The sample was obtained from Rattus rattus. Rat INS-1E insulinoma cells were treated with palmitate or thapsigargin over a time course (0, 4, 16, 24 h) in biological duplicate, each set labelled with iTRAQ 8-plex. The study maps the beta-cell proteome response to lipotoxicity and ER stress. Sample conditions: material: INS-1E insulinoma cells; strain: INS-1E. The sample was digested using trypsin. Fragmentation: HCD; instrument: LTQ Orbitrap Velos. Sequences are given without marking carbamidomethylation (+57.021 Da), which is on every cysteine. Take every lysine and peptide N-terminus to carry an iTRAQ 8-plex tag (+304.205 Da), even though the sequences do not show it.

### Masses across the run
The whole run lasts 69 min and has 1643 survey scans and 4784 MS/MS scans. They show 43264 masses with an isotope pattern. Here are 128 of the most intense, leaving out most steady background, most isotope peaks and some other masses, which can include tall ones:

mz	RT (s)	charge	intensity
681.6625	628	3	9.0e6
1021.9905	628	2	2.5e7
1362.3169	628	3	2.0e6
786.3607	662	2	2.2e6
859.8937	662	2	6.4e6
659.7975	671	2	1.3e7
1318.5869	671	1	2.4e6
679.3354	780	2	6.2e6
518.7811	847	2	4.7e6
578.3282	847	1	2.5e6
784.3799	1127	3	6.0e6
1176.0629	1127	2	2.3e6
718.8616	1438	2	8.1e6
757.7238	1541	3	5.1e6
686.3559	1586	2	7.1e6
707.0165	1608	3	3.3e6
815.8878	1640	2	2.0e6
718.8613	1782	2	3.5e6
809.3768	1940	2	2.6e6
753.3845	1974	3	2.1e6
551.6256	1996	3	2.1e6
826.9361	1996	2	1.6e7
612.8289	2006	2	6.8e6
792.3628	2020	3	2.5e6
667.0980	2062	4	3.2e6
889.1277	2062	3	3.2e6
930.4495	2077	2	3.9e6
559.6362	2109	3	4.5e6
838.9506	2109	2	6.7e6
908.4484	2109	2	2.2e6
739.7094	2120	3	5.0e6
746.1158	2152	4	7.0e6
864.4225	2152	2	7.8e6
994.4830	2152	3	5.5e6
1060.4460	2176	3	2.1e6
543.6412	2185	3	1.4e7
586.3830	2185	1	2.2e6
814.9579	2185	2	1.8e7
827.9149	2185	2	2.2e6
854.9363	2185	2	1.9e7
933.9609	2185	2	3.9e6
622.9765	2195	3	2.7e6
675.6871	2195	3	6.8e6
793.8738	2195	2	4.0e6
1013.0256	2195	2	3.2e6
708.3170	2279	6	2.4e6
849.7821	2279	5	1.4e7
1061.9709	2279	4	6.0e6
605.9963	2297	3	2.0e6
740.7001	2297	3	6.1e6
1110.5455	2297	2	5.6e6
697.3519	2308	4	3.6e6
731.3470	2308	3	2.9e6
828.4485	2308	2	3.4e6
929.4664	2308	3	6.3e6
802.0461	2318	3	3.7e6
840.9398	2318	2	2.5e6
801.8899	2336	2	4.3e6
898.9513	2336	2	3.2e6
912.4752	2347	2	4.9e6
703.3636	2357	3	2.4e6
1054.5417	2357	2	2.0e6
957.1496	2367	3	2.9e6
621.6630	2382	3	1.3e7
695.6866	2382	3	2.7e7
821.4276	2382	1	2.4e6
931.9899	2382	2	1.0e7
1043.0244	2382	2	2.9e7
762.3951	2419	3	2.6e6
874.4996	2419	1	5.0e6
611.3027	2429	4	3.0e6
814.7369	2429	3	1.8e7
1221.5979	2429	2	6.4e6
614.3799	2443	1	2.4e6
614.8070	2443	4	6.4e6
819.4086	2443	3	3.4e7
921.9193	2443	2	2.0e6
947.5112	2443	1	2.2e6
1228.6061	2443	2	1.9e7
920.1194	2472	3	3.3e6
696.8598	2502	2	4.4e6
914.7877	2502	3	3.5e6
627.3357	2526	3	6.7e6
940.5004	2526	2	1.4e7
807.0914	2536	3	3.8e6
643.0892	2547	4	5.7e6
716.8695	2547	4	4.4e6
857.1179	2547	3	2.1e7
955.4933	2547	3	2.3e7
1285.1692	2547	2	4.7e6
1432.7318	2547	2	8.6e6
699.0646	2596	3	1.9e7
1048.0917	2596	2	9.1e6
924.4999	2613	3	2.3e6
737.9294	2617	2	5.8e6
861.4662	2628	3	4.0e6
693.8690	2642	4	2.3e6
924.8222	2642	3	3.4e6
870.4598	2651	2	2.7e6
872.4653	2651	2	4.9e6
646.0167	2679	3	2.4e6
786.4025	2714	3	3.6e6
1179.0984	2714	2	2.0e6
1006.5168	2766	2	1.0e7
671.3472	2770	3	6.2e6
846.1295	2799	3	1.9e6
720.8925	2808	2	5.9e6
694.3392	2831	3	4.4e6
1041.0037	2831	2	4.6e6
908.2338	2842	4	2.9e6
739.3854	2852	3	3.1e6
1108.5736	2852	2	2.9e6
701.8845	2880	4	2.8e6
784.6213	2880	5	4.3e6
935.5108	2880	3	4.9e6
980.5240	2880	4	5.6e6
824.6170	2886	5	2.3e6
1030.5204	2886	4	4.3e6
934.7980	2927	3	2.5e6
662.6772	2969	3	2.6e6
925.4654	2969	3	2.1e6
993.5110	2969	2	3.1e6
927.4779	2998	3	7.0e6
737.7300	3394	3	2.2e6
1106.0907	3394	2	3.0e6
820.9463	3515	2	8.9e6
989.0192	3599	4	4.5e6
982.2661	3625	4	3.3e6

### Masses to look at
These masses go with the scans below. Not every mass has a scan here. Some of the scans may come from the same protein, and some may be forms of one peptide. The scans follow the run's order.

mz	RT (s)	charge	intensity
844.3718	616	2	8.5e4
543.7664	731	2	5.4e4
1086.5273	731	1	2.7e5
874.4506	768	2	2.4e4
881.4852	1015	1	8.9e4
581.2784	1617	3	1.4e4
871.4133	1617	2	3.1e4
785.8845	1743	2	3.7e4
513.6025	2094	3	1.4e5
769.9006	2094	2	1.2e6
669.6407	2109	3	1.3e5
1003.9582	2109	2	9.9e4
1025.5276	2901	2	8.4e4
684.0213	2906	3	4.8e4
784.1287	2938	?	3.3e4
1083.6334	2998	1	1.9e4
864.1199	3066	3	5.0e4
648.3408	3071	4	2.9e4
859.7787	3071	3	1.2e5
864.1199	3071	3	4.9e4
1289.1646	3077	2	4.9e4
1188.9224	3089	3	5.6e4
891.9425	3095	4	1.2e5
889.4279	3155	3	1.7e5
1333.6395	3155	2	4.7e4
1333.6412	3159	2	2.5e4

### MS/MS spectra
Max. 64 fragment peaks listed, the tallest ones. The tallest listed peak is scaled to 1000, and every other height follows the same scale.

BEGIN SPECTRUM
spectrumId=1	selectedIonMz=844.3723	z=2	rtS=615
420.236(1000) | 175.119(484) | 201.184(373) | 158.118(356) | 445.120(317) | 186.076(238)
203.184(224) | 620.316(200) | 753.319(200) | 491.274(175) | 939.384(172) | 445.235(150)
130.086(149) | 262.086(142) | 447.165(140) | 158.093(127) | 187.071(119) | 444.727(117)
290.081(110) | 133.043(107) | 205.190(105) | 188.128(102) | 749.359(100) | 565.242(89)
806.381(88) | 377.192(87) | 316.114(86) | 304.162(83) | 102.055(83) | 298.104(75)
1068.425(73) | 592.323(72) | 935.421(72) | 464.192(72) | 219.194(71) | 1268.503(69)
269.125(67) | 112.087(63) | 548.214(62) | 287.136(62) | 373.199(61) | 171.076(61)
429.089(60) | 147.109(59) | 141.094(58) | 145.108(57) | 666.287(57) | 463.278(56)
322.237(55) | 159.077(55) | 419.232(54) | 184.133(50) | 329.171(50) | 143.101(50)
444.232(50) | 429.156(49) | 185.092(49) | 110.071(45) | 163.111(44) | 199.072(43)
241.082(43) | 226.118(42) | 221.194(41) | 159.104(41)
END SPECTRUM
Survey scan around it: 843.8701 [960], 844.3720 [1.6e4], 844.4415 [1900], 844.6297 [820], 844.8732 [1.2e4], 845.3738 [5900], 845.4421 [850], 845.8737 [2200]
Peak identities:
175.119 y1
304.162 y2
464.192 y3
565.242 y4
666.287 y5
753.319 y6
939.384 y8
1068.425 y9
1268.503 y11
420.236 b1
491.274 b2
620.316 b3
749.359 b4
806.381 b5
935.421 b6
158.093 y1-NH3
287.136 y2-NH3
447.165 y3-NH3
548.214 y4-NH3
463.278 a2
592.323 a3
159.077 int. EG-CO
187.071 int. EG
262.086 int. TC
290.081 int. CE
298.104 int. EEG-H2O
316.114 int. EEG
102.055 imm E
112.087 imm R-NH3
133.043 imm C(cam)
Hits:
1. DAEEGESTTCER [confident, 99%]
From: Nesprin-2 (Syne2, A0A8I5ZNW6, Rattus norvegicus)

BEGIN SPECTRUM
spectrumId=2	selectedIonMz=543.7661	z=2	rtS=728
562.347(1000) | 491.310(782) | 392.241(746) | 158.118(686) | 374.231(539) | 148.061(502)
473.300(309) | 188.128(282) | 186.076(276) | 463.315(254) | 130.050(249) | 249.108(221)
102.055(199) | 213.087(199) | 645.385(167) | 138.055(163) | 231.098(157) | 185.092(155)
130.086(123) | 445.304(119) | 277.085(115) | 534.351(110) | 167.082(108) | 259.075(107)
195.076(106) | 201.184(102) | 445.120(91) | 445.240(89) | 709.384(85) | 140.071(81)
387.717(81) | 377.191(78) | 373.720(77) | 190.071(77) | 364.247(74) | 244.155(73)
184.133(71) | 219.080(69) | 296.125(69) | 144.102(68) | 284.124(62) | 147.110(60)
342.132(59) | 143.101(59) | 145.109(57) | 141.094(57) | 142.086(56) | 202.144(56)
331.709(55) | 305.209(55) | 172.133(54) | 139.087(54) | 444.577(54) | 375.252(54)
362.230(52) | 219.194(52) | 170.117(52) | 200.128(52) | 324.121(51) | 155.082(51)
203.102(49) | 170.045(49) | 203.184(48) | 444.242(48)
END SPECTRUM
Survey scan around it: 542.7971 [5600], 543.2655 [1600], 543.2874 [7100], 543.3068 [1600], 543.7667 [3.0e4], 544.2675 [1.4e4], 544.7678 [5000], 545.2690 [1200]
Peak identities:
148.061 y1
249.108 y2
392.241 b1
491.310 b2
562.347 b3
709.384 b4
130.050 y1-H2O
231.098 y2-H2O
473.300 b2-H2O
645.385 b4-CH4SO
364.247 a1
463.315 a2
534.351 a3
219.080 int. AM(ox)
259.075 int. M(ox)E-H2O
277.085 int. M(ox)E
102.055 imm E
305.209 intact tag
Hits:
1. SVAM(ox)ETE [confident, 99%]
From: Signal recognition particle 9 kDa protein (Srp9, A6JGK9, Rattus norvegicus)

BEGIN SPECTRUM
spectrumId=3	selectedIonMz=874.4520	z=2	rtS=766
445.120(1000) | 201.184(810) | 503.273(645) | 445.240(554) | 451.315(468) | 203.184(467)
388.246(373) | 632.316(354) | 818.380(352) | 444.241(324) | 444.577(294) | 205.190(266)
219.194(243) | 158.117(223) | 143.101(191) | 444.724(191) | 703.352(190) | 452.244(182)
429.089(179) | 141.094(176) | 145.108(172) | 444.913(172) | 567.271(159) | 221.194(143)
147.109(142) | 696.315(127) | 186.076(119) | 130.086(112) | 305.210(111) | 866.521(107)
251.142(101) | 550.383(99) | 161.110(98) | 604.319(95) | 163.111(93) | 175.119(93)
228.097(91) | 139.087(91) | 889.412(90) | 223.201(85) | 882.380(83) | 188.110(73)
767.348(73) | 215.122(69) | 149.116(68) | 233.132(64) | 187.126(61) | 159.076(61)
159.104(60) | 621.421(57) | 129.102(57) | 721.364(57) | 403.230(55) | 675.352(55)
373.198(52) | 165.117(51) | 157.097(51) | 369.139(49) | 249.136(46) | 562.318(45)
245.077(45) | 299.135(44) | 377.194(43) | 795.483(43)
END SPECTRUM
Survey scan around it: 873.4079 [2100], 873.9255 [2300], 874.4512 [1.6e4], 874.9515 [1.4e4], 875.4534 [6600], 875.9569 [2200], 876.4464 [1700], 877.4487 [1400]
Peak identities:
451.315 y1
550.383 y2
621.421 y3
795.483 y5
866.521 y6
452.244 b1
567.271 b2
696.315 b3
767.348 b4
882.380 b5
503.273 b2-CH4SO
632.316 b3-CH4SO
703.352 b4-CH4SO
818.380 b5-CH4SO
889.412 b6-CH4SO
305.210 intact tag
Hits:
1. M(ox)DEADASSAVK [fairly confident, 90%]
From: TAR DNA-binding protein 43 (Tardbp, A0A8I6GLU8, Rattus norvegicus)

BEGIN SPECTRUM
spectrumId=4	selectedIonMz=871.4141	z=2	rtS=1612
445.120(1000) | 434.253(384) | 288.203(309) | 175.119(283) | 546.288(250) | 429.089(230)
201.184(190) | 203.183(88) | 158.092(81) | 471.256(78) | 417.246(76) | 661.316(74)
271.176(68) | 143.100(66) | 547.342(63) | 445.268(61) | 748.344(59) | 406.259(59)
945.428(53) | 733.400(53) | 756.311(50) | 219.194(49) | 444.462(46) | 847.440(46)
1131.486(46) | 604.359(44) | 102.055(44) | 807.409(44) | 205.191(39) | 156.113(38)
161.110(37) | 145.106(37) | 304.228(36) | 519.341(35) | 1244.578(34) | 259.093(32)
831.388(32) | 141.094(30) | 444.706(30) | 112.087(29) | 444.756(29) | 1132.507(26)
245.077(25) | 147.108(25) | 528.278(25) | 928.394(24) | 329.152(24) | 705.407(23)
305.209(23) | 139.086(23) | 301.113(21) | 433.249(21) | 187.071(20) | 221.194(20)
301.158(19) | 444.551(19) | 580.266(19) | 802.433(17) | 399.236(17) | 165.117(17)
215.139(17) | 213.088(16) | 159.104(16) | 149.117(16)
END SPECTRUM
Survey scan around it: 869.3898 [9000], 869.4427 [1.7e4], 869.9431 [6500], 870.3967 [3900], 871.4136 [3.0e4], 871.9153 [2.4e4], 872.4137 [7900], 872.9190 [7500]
Peak identities:
175.119 y1
288.203 y2
417.246 y3
546.288 y4
661.316 y5
748.344 y6
434.253 b1
547.342 b2
604.359 b3
733.400 b4
847.440 b5
158.092 y1-NH3
271.176 y2-NH3
399.236 y3-H2O
528.278 y4-H2O
831.388 y7-CH4SO
945.428 y8-CH4SO
1131.486 y10-CH4SO
1244.578 y11-CH4SO
406.259 a1
519.341 a2
705.407 a4
187.071 int. GE
245.077 int. DE
259.093 int. EE
301.113 int. GEN
102.055 imm E
112.087 imm R-NH3
305.209 intact tag
1132.507 y10-CH4SO iso1
Hits:
1. ELGENM(ox)SDEELR [confident, 99%]
From: Centrin 3 (Cetn3, M0RCW6, Rattus norvegicus)

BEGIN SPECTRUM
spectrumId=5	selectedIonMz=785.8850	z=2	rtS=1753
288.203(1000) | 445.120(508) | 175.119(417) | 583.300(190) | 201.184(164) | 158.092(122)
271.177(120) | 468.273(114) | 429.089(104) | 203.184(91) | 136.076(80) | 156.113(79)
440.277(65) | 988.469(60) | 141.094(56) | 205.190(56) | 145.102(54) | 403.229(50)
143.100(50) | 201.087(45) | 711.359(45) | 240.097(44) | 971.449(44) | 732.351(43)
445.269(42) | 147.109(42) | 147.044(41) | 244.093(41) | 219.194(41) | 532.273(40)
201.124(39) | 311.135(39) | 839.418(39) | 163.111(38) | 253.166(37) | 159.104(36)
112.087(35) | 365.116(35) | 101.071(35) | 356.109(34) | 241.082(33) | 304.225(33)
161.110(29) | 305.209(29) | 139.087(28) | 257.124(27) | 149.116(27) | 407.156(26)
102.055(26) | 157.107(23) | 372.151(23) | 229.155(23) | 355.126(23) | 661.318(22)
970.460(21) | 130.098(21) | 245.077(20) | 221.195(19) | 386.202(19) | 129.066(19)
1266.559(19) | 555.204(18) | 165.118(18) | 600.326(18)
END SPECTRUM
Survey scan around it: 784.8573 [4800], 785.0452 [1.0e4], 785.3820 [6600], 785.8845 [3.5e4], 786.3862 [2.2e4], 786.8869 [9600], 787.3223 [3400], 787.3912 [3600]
Peak identities:
175.119 y1
288.203 y2
403.229 y3
532.273 y4
661.318 y5
732.351 y6
988.469 y8
468.273 b1
583.300 b2
711.359 b3
839.418 b4
157.107 y1-H2O
158.092 y1-NH3
271.177 y2-NH3
386.202 y3-NH3
970.460 y8-H2O
971.449 y8-NH3
440.277 a1
201.087 int. AE
244.093 int. DQ
245.077 int. ED
257.124 int. QQ
372.151 int. DQQ
101.071 imm Q
102.055 imm E
112.087 imm R-NH3
136.076 imm Y
305.209 intact tag
Hits:
1. YDQQAEEDLR [confident, 99%]
From: Calponin-3 (Cnn3, P37397, Rattus norvegicus)

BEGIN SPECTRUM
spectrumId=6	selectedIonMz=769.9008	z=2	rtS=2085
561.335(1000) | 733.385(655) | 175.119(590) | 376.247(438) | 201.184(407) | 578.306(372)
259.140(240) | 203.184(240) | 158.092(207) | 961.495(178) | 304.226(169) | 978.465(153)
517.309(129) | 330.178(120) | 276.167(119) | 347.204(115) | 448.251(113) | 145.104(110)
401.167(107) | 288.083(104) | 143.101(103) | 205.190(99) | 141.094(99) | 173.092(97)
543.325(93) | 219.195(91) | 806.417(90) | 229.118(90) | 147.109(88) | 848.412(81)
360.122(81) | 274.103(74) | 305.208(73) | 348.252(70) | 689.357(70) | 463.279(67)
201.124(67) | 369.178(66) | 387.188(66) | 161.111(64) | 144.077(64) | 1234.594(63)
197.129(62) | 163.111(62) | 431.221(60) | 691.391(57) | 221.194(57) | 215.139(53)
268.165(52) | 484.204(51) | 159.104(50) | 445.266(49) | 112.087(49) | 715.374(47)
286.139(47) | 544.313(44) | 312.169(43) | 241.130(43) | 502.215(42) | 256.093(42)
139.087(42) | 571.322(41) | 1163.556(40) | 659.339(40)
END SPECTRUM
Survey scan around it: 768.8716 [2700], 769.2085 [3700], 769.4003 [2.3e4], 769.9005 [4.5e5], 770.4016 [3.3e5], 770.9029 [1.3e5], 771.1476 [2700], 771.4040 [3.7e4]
Peak identities:
175.119 y1
276.167 y2
347.204 y3
448.251 y4
561.335 y5
733.385 y7
848.412 y8
961.495 y9
1163.556 y11
376.247 b1
463.279 b2
578.306 b3
691.391 b4
806.417 b5
978.465 b7
158.092 y1-NH3
259.140 y2-NH3
330.178 y3-NH3
431.221 y4-NH3
543.325 y5-H2O
544.313 y5-NH3
659.339 y6-NH3
715.374 y7-H2O
348.252 a1
173.092 int. TA
197.129 int. LT-H2O
201.124 int. DL-CO
215.139 int. LT
229.118 int. DL
286.139 int. LDG
288.083 int. DGD
387.188 int. GDLT
401.167 int. DLDG
112.087 imm R-NH3
305.208 intact tag
Hits:
1. ASDLDGDLTATR [confident, 99%]
From: Reticulocalbin-1 (Rcn1, D3ZUB0, Rattus norvegicus)

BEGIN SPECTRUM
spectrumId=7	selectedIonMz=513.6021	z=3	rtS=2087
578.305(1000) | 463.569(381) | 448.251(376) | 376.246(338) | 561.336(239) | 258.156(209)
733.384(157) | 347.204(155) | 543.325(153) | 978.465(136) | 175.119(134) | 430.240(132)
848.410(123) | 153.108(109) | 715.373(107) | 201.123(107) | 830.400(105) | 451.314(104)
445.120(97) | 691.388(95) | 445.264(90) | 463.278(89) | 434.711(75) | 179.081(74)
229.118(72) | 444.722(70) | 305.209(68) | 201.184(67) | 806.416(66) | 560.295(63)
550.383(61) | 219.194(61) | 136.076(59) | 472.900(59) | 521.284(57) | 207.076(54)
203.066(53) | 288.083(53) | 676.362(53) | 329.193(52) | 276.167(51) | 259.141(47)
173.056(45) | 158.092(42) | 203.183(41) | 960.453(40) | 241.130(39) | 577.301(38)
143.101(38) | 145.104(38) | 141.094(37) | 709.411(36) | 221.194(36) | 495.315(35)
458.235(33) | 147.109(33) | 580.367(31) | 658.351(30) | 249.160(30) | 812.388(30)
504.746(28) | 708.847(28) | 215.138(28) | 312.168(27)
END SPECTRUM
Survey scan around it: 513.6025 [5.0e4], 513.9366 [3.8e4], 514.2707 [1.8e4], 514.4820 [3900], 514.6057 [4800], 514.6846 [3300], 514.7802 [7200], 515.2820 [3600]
Same neutral mass as scan 6, in a different charge state and at about the same time. The peaks in common include that scan's b7, y1, y2, y3, y4, y5, y7 and y8.
Peak identities:
175.119 y1
276.167 y2
347.204 y3
448.251 y4
561.336 y5
676.362 y6
733.384 y7
848.410 y8
376.246 b1
463.278 b2
578.305 b3
691.388 b4
806.416 b5
978.465 b7
158.092 y1-NH3
258.156 y2-H2O
259.141 y2-NH3
329.193 y3-H2O
430.240 y4-H2O
543.325 y5-H2O
658.351 y6-H2O
715.373 y7-H2O
830.400 y8-H2O
560.295 b3-H2O
960.453 b7-H2O
173.056 int. DG
201.123 int. DL-CO
203.066 int. SD
215.138 int. LT
229.118 int. DL
288.083 int. DGD
305.209 intact tag
Hits:
1. ASDLDGDLTATR [confident, 99%]
From: Reticulocalbin-1 (Rcn1, D3ZUB0, Rattus norvegicus)

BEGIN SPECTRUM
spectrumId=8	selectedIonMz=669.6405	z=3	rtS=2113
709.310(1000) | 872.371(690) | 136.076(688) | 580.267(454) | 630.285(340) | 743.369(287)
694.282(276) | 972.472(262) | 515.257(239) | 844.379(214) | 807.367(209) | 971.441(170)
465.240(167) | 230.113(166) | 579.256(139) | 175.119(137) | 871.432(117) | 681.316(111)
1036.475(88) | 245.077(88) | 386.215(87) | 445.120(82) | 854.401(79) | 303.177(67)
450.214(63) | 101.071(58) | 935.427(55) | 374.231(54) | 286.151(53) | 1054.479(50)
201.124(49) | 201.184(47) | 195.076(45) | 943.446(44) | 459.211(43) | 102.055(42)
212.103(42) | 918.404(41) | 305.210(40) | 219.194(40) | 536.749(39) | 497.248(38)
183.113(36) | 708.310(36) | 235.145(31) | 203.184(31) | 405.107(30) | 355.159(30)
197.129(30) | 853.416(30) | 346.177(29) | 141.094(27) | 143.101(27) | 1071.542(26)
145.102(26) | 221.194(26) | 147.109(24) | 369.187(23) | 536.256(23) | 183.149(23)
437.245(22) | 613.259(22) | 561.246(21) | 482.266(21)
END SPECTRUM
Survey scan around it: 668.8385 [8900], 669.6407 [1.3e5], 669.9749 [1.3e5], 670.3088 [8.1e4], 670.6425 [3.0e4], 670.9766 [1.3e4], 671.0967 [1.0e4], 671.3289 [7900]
Peak identities:
175.119 y1
303.177 y2
450.214 y3
579.256 y4
694.282 y5
807.367 y6
935.427 y7
1036.475 y8
465.240 b1
580.267 b2
709.310 b3
872.371 b4
971.441 b5
286.151 y2-NH3
386.215 y3-CH4SO
515.257 y4-CH4SO
561.246 y4-H2O
630.285 y5-CH4SO
743.369 y6-CH4SO
871.432 y7-CH4SO
918.404 y7-NH3
459.211 y7-H2O++
972.472 y8-CH4SO
1071.542 y9-CH4SO
1054.479 b6-H2O
437.245 a1
681.316 a3
844.379 a4
943.446 a5
183.113 int. VT-H2O
201.124 int. VT
212.103 int. TQ-H2O
230.113 int. TQ
245.077 int. DE
101.071 imm Q
102.055 imm E
136.076 imm Y
305.210 intact tag
Hits:
1. CDEYVTQLDEM(ox)QR [confident, 99%]
From: BICD cargo adaptor 1 (Bicd1, A0A8I5ZKI9, Rattus norvegicus)

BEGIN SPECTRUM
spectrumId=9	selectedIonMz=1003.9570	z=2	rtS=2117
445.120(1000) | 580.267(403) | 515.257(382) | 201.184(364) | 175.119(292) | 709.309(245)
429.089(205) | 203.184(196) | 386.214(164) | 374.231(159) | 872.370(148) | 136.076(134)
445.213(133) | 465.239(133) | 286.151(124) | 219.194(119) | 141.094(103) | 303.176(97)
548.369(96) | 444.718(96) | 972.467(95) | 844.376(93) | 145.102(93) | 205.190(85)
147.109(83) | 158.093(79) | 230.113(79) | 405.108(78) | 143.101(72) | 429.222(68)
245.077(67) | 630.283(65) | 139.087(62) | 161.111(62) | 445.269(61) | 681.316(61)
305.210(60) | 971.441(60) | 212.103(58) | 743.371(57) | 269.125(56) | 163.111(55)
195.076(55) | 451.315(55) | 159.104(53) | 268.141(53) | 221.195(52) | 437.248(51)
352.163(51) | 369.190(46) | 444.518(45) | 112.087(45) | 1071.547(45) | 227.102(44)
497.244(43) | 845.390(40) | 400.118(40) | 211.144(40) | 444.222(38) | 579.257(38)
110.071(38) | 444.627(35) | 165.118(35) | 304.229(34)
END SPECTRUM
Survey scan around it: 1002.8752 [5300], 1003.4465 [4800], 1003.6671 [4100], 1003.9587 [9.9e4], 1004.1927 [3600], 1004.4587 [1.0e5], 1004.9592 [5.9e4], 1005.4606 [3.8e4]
The same neutral mass as scan 8, at another charge and at about the same time. Recurring here: scan 8's b1, b2, b3, b4, b5, y1, y2 and y4.
Peak identities:
175.119 y1
303.176 y2
579.257 y4
465.239 b1
580.267 b2
709.309 b3
872.370 b4
971.441 b5
158.093 y1-NH3
286.151 y2-NH3
386.214 y3-CH4SO
515.257 y4-CH4SO
630.283 y5-CH4SO
743.371 y6-CH4SO
972.467 y8-CH4SO
1071.547 y9-CH4SO
437.248 a1
681.316 a3
844.376 a4
112.087 imm R-NH3
136.076 imm Y
305.210 intact tag
845.390 a4 iso1
Hits:
1. CDEYVTQLDEM(ox)QR [confident, 99%]
From: BICD cargo adaptor 1 (Bicd1, A0A8I5ZKI9, Rattus norvegicus)

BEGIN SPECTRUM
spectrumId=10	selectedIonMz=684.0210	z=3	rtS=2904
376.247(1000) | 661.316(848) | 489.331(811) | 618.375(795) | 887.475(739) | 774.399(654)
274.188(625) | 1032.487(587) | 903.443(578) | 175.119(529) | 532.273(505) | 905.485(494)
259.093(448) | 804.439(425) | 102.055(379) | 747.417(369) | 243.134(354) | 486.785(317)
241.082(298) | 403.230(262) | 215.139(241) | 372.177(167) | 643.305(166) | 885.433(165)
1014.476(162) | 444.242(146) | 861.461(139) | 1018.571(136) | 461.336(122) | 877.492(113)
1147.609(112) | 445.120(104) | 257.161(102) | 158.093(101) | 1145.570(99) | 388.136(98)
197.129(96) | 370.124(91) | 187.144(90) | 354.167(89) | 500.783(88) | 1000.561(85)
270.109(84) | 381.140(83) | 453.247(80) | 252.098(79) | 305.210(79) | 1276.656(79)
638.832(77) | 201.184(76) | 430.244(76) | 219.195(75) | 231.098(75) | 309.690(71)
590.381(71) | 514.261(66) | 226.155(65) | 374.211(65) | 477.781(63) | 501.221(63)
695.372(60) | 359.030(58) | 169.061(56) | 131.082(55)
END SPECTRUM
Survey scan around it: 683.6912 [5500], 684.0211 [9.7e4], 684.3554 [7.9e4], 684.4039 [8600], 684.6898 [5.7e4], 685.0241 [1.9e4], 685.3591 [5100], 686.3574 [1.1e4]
Peak identities:
175.119 y1
274.188 y2
403.230 y3
532.273 y4
661.316 y5
774.399 y6
903.443 y7
1032.487 y8
1145.570 y9
376.247 b1
489.331 b2
618.375 b3
747.417 b4
804.439 b5
905.485 b6
1018.571 b7
1147.609 b8
1276.656 b9
158.093 y1-NH3
257.161 y2-NH3
514.261 y4-H2O
643.305 y5-H2O
885.433 y7-H2O
1014.476 y8-H2O
887.475 b6-H2O
1000.561 b7-H2O
461.336 a2
590.381 a3
877.492 a6
187.144 int. TL-CO
197.129 int. TL-H2O
215.139 int. TL
231.098 int. EE-CO
241.082 int. EE-H2O
243.134 int. IE
259.093 int. EE
354.167 int. IEE-H2O
370.124 int. EEE-H2O
372.177 int. IEE
388.136 int. EEE
501.221 int. EEIE
102.055 imm E
305.210 intact tag
Hits:
1. AIEEGTLEEIEEEVR [confident, 99%]
From: SWI/SNF-related matrix-associated actin-dependent regulator of chromatin subfamily A member 4 (Smarca4, Q8K1P7, Rattus norvegicus)

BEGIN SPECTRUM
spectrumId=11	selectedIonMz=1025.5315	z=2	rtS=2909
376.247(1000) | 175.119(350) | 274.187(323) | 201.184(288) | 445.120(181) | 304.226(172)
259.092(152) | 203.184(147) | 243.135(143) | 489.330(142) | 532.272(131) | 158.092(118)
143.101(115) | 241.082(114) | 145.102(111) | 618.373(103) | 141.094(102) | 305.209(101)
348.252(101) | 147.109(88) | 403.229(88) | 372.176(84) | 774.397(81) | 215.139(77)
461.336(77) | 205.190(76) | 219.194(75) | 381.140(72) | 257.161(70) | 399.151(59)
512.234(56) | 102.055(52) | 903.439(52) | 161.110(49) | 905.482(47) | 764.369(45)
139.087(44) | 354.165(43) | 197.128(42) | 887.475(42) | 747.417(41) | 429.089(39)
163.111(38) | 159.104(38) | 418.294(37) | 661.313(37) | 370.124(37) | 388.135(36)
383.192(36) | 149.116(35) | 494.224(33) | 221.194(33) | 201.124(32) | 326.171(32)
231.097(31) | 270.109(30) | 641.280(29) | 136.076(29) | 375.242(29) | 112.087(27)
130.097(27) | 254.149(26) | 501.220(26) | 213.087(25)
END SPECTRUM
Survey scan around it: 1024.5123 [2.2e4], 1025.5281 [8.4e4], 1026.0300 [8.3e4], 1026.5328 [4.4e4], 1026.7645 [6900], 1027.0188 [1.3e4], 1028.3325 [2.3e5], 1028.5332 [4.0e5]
The same neutral mass as scan 10, at another charge and at about the same time. Shared peaks include that scan's b6, y1, y2, y3, y4, y5, y6 and y7.
Peak identities:
175.119 y1
274.187 y2
403.229 y3
532.272 y4
661.313 y5
774.397 y6
903.439 y7
376.247 b1
489.330 b2
618.373 b3
747.417 b4
905.482 b6
158.092 y1-NH3
257.161 y2-NH3
887.475 b6-H2O
348.252 a1
461.336 a2
197.128 int. TL-H2O
215.139 int. TL
231.097 int. EE-CO
241.082 int. EE-H2O
243.135 int. IE
259.092 int. EE
354.165 int. IEE-H2O
370.124 int. EEE-H2O
372.176 int. IEE
388.135 int. EEE
501.220 int. EEIE
102.055 imm E
112.087 imm R-NH3
305.209 intact tag
Hits:
1. AIEEGTLEEIEEEVR [confident, 99%]
From: SWI/SNF-related matrix-associated actin-dependent regulator of chromatin subfamily A member 4 (Smarca4, Q8K1P7, Rattus norvegicus)

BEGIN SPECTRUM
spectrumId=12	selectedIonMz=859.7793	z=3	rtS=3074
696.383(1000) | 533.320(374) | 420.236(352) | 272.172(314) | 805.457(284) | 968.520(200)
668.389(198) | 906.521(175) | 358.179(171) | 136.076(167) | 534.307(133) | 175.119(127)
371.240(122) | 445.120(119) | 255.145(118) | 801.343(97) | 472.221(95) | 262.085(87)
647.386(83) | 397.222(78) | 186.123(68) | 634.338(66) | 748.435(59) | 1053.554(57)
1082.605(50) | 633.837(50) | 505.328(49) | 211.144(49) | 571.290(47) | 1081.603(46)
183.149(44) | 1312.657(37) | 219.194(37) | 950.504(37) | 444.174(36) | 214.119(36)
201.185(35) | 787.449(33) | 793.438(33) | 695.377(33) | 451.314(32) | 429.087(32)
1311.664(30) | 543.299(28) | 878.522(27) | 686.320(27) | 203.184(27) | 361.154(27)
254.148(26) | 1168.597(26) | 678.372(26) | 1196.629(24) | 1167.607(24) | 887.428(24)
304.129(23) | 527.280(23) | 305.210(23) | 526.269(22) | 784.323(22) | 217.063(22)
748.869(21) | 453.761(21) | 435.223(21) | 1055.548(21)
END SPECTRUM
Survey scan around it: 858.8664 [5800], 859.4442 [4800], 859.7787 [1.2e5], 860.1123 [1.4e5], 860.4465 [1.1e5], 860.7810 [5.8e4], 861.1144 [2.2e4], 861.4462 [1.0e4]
Peak identities:
175.119 y1
272.172 y2
371.240 y3
186.123 y3++
534.307 y4
647.386 y5
748.435 y6
805.457 y7
968.520 y8
1081.603 y9
1196.629 y10
1311.664 y11
420.236 b1
533.320 b2
696.383 b3
793.438 b4
906.521 b5
1053.554 b6
1167.607 b7
255.145 y2-NH3
787.449 y7-H2O
950.504 y8-H2O
678.372 b3-H2O
505.328 a2
668.389 a3
878.522 a5
183.149 int. PL-CO
211.144 int. PL
214.119 int. NV
262.085 int. M(ox)N
358.179 int. PLM(ox)
361.154 int. M(ox)NV
435.223 int. LYGT
444.174 int. NVDD
472.221 int. PLM(ox)N
571.290 int. PLM(ox)NV
686.320 int. PLM(ox)NVD
136.076 imm Y
305.210 intact tag
1082.605 y9 iso1
1168.597 b7 iso1
1312.657 y11 iso1
Hits:
1. DLYPLM(ox)NVDDLYGTLYVPR [confident, 99%]
From: Sarcosine dehydrogenase, mitochondrial (Sardh, Q64380, Rattus norvegicus)

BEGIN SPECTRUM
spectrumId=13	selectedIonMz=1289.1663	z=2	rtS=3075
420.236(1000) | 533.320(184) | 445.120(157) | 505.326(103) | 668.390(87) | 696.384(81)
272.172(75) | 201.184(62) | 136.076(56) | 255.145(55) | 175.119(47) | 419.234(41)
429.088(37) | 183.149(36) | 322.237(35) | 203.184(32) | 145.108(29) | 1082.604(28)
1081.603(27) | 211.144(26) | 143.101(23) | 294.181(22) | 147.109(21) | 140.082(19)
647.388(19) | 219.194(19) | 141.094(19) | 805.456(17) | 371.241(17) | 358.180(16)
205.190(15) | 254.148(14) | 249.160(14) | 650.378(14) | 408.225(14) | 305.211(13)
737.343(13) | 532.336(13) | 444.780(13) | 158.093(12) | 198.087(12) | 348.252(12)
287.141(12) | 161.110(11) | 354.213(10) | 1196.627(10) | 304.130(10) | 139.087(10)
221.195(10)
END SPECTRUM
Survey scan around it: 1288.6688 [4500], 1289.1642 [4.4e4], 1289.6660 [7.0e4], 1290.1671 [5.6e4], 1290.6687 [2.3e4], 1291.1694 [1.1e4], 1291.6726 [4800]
The same neutral mass as scan 12, in a different charge state and at about the same time. Shared peaks include that scan's b3, y1, y2, y3, y5, y7, y9 and y10.
Peak identities:
175.119 y1
272.172 y2
371.241 y3
647.388 y5
805.456 y7
1081.603 y9
1196.627 y10
420.236 b1
533.320 b2
696.384 b3
158.093 y1-NH3
255.145 y2-NH3
354.213 y3-NH3
505.326 a2
668.390 a3
183.149 int. PL-CO
211.144 int. PL
358.180 int. PLM(ox)
136.076 imm Y
305.211 intact tag
1082.604 y9 iso1
Hits:
1. DLYPLM(ox)NVDDLYGTLYVPR [confident, 99%]
From: Sarcosine dehydrogenase, mitochondrial (Sardh, Q64380, Rattus norvegicus)

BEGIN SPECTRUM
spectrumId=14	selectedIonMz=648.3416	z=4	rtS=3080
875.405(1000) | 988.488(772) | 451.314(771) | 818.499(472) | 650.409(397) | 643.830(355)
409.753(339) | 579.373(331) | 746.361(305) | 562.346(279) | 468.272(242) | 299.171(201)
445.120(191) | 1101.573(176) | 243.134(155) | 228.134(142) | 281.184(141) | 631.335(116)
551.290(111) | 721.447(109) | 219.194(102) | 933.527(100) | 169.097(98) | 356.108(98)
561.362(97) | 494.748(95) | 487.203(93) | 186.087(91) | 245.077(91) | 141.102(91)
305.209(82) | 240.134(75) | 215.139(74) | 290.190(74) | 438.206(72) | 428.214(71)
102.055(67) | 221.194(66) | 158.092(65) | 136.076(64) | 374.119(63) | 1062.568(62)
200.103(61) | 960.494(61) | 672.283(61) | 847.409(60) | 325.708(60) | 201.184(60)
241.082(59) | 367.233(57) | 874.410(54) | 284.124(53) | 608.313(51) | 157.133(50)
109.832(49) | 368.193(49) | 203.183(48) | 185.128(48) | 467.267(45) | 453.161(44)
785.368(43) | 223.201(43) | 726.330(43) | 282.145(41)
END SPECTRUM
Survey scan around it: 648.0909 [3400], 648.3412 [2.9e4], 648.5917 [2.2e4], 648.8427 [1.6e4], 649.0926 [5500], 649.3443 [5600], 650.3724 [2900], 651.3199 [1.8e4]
Peak identities:
451.314 y1
579.373 y2
290.190 y2++
650.409 y3
325.708 y3++
721.447 y4
818.499 y5
409.753 y5++
933.527 y6
467.267 y6++
1062.568 y7
468.272 b1
631.335 b2
746.361 b3
875.405 b4
988.488 b5
1101.573 b6
561.362 y2-H2O
562.346 y2-NH3
847.409 a4
960.494 a5
643.830 p-H2O++++
141.102 int. PA-CO
157.133 int. AL-CO
158.092 int. NA-CO
169.097 int. PA
185.128 int. AL
186.087 int. NA
200.103 int. AQ
215.139 int. EI-CO
228.134 int. IN
240.134 int. PAA
243.134 int. EI
245.077 int. DE
284.124 int. DPA
299.171 int. INA
356.108 int. EED-H2O
368.193 int. PAAQ
374.119 int. EED
428.214 int. NALE
487.203 int. LEED
102.055 imm E
136.076 imm Y
305.209 intact tag
Hits:
1. YYDEIINALEEDPAAQK [confident, 99%]
From: Plexin-B2 (Plxnb2, A6K7K6, Rattus norvegicus)

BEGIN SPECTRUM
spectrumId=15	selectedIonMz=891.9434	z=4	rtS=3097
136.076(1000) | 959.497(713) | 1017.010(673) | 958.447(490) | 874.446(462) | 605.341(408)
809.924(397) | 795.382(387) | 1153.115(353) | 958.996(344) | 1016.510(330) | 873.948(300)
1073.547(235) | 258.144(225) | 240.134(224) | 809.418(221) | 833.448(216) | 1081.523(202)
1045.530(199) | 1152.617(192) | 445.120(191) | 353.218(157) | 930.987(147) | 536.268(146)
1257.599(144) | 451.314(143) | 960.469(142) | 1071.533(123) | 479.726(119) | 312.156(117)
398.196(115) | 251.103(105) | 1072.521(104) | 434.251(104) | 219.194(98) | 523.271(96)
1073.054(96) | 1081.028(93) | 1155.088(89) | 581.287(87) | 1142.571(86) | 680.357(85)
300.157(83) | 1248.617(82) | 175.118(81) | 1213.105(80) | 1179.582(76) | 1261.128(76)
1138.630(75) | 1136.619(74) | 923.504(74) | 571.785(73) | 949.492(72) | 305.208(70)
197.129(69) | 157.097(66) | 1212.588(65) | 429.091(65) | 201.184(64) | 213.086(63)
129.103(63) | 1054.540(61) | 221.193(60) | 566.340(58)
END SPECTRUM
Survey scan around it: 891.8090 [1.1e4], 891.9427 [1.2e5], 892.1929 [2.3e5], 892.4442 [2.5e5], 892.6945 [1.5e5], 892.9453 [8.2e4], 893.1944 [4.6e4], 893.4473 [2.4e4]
Peak identities:
175.118 y1
605.341 y5
833.448 y7
1045.530 y9
523.271 y9++
809.418 y14++
873.948 y15++
958.996 y17++
1016.510 y18++
1073.054 y19++
434.251 b1
581.287 b2
680.357 b3
795.382 b4
958.447 b5
1071.533 b6
1142.571 b7
1257.599 b8
1081.028 b16++
1072.521 b16-NH3++
197.129 int. PV
213.086 int. PD
300.157 int. IAD
312.156 int. PDV
136.076 imm Y
305.208 intact tag
809.924 y14++ iso1
874.446 y15++ iso1
959.497 y17++ iso1
1017.010 y18++ iso1
1073.547 y19++ iso1
1081.523 b16++ iso1
Hits:
1. EM(ox)VDYIADYLDGIEGRPVYPDVEPGYLR [confident, 99%]
From: Aromatic-L-amino-acid decarboxylase (Ddc, P14173, Rattus norvegicus)

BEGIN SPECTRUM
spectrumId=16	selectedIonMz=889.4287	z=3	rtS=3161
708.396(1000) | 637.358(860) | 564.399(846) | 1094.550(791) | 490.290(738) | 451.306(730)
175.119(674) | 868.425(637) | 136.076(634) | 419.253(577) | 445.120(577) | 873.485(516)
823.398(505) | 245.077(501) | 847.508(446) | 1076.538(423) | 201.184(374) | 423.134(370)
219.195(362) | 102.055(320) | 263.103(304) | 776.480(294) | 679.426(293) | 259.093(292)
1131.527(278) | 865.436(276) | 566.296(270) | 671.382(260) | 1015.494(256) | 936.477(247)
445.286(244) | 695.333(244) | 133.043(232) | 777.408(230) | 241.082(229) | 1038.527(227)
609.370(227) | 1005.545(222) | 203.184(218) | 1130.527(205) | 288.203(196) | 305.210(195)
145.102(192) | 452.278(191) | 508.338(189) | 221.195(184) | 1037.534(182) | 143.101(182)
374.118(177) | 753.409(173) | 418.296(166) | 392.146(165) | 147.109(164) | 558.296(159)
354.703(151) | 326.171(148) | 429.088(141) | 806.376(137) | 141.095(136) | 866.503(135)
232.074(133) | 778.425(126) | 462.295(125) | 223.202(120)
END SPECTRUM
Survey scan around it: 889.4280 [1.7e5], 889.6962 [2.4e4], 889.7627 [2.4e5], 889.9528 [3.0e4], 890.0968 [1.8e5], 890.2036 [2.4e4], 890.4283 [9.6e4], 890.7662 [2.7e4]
Peak identities:
175.119 y1
288.203 y2
566.296 y4
695.333 y5
823.398 y6
936.477 y7
1037.534 y8
1094.550 y9
419.253 b1
490.290 b2
637.358 b3
708.396 b4
868.425 b5
1015.494 b6
1130.527 b7
806.376 y6-NH3
1076.538 y9-H2O
462.295 a2
609.370 a3
232.074 int. AC
241.082 int. EE-H2O
245.077 int. DE
259.093 int. EE
263.103 int. FD
374.118 int. DEE
392.146 int. FDE
423.134 int. CFD
102.055 imm E
133.043 imm C(cam)
136.076 imm Y
305.210 intact tag
1038.527 y8 iso1
1131.527 b7 iso1
Hits:
1. NAFACFDEEAIGTIQEDYLR [confident, 99%]
From: Myosin regulatory light chain RLC-A (Rlc-a, P13832, Rattus norvegicus)

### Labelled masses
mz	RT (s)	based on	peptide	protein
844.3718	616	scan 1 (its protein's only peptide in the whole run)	DAEEGESTTCER	Syne2 (rests on one peptide)
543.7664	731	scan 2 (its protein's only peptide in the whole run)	SVAM(ox)ETE	Srp9 (rests on one peptide)
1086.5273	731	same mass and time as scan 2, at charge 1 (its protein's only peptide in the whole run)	SVAM(ox)ETE	Srp9 (rests on one peptide)
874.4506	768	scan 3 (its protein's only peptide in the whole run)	M(ox)DEADASSAVK	Tardbp (rests on one peptide)
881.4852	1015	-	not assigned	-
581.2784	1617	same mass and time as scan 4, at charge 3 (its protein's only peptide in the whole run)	ELGENM(ox)SDEELR	Cetn3 (rests on one peptide)
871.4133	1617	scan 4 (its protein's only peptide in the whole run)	ELGENM(ox)SDEELR	Cetn3 (rests on one peptide)
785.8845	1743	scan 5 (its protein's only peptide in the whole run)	YDQQAEEDLR	Cnn3 (rests on one peptide)
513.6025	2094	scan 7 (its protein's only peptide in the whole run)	ASDLDGDLTATR	Rcn1 (rests on one peptide)
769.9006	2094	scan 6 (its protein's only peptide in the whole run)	ASDLDGDLTATR	Rcn1 (rests on one peptide)
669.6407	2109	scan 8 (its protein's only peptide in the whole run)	CDEYVTQLDEM(ox)QR	Bicd1 (rests on one peptide)
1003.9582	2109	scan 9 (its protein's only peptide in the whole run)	CDEYVTQLDEM(ox)QR	Bicd1 (rests on one peptide)
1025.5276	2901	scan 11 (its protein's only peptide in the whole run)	AIEEGTLEEIEEEVR	Smarca4 (rests on one peptide)
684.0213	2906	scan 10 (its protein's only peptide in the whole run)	AIEEGTLEEIEEEVR	Smarca4 (rests on one peptide)
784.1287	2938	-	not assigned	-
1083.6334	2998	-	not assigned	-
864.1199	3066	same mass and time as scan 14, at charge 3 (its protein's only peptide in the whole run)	YYDEIINALEEDPAAQK	Plxnb2 (rests on one peptide)
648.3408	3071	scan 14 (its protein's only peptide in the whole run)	YYDEIINALEEDPAAQK	Plxnb2 (rests on one peptide)
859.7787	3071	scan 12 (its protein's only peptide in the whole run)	DLYPLM(ox)NVDDLYGTLYVPR	Sardh (rests on one peptide)
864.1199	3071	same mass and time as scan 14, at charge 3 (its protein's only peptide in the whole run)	YYDEIINALEEDPAAQK	Plxnb2 (rests on one peptide)
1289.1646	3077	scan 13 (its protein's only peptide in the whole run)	DLYPLM(ox)NVDDLYGTLYVPR	Sardh (rests on one peptide)
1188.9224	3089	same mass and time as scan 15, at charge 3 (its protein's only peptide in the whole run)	EM(ox)VDYIADYLDGIEGRPVYPDVEPGYLR	Ddc (rests on one peptide)
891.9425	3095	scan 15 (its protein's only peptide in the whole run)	EM(ox)VDYIADYLDGIEGRPVYPDVEPGYLR	Ddc (rests on one peptide)
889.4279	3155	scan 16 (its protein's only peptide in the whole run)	NAFACFDEEAIGTIQEDYLR	Rlc-a (rests on one peptide)
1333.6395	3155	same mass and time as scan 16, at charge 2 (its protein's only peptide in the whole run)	NAFACFDEEAIGTIQEDYLR	Rlc-a (rests on one peptide)
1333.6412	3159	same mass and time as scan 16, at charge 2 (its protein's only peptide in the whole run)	NAFACFDEEAIGTIQEDYLR	Rlc-a (rests on one peptide)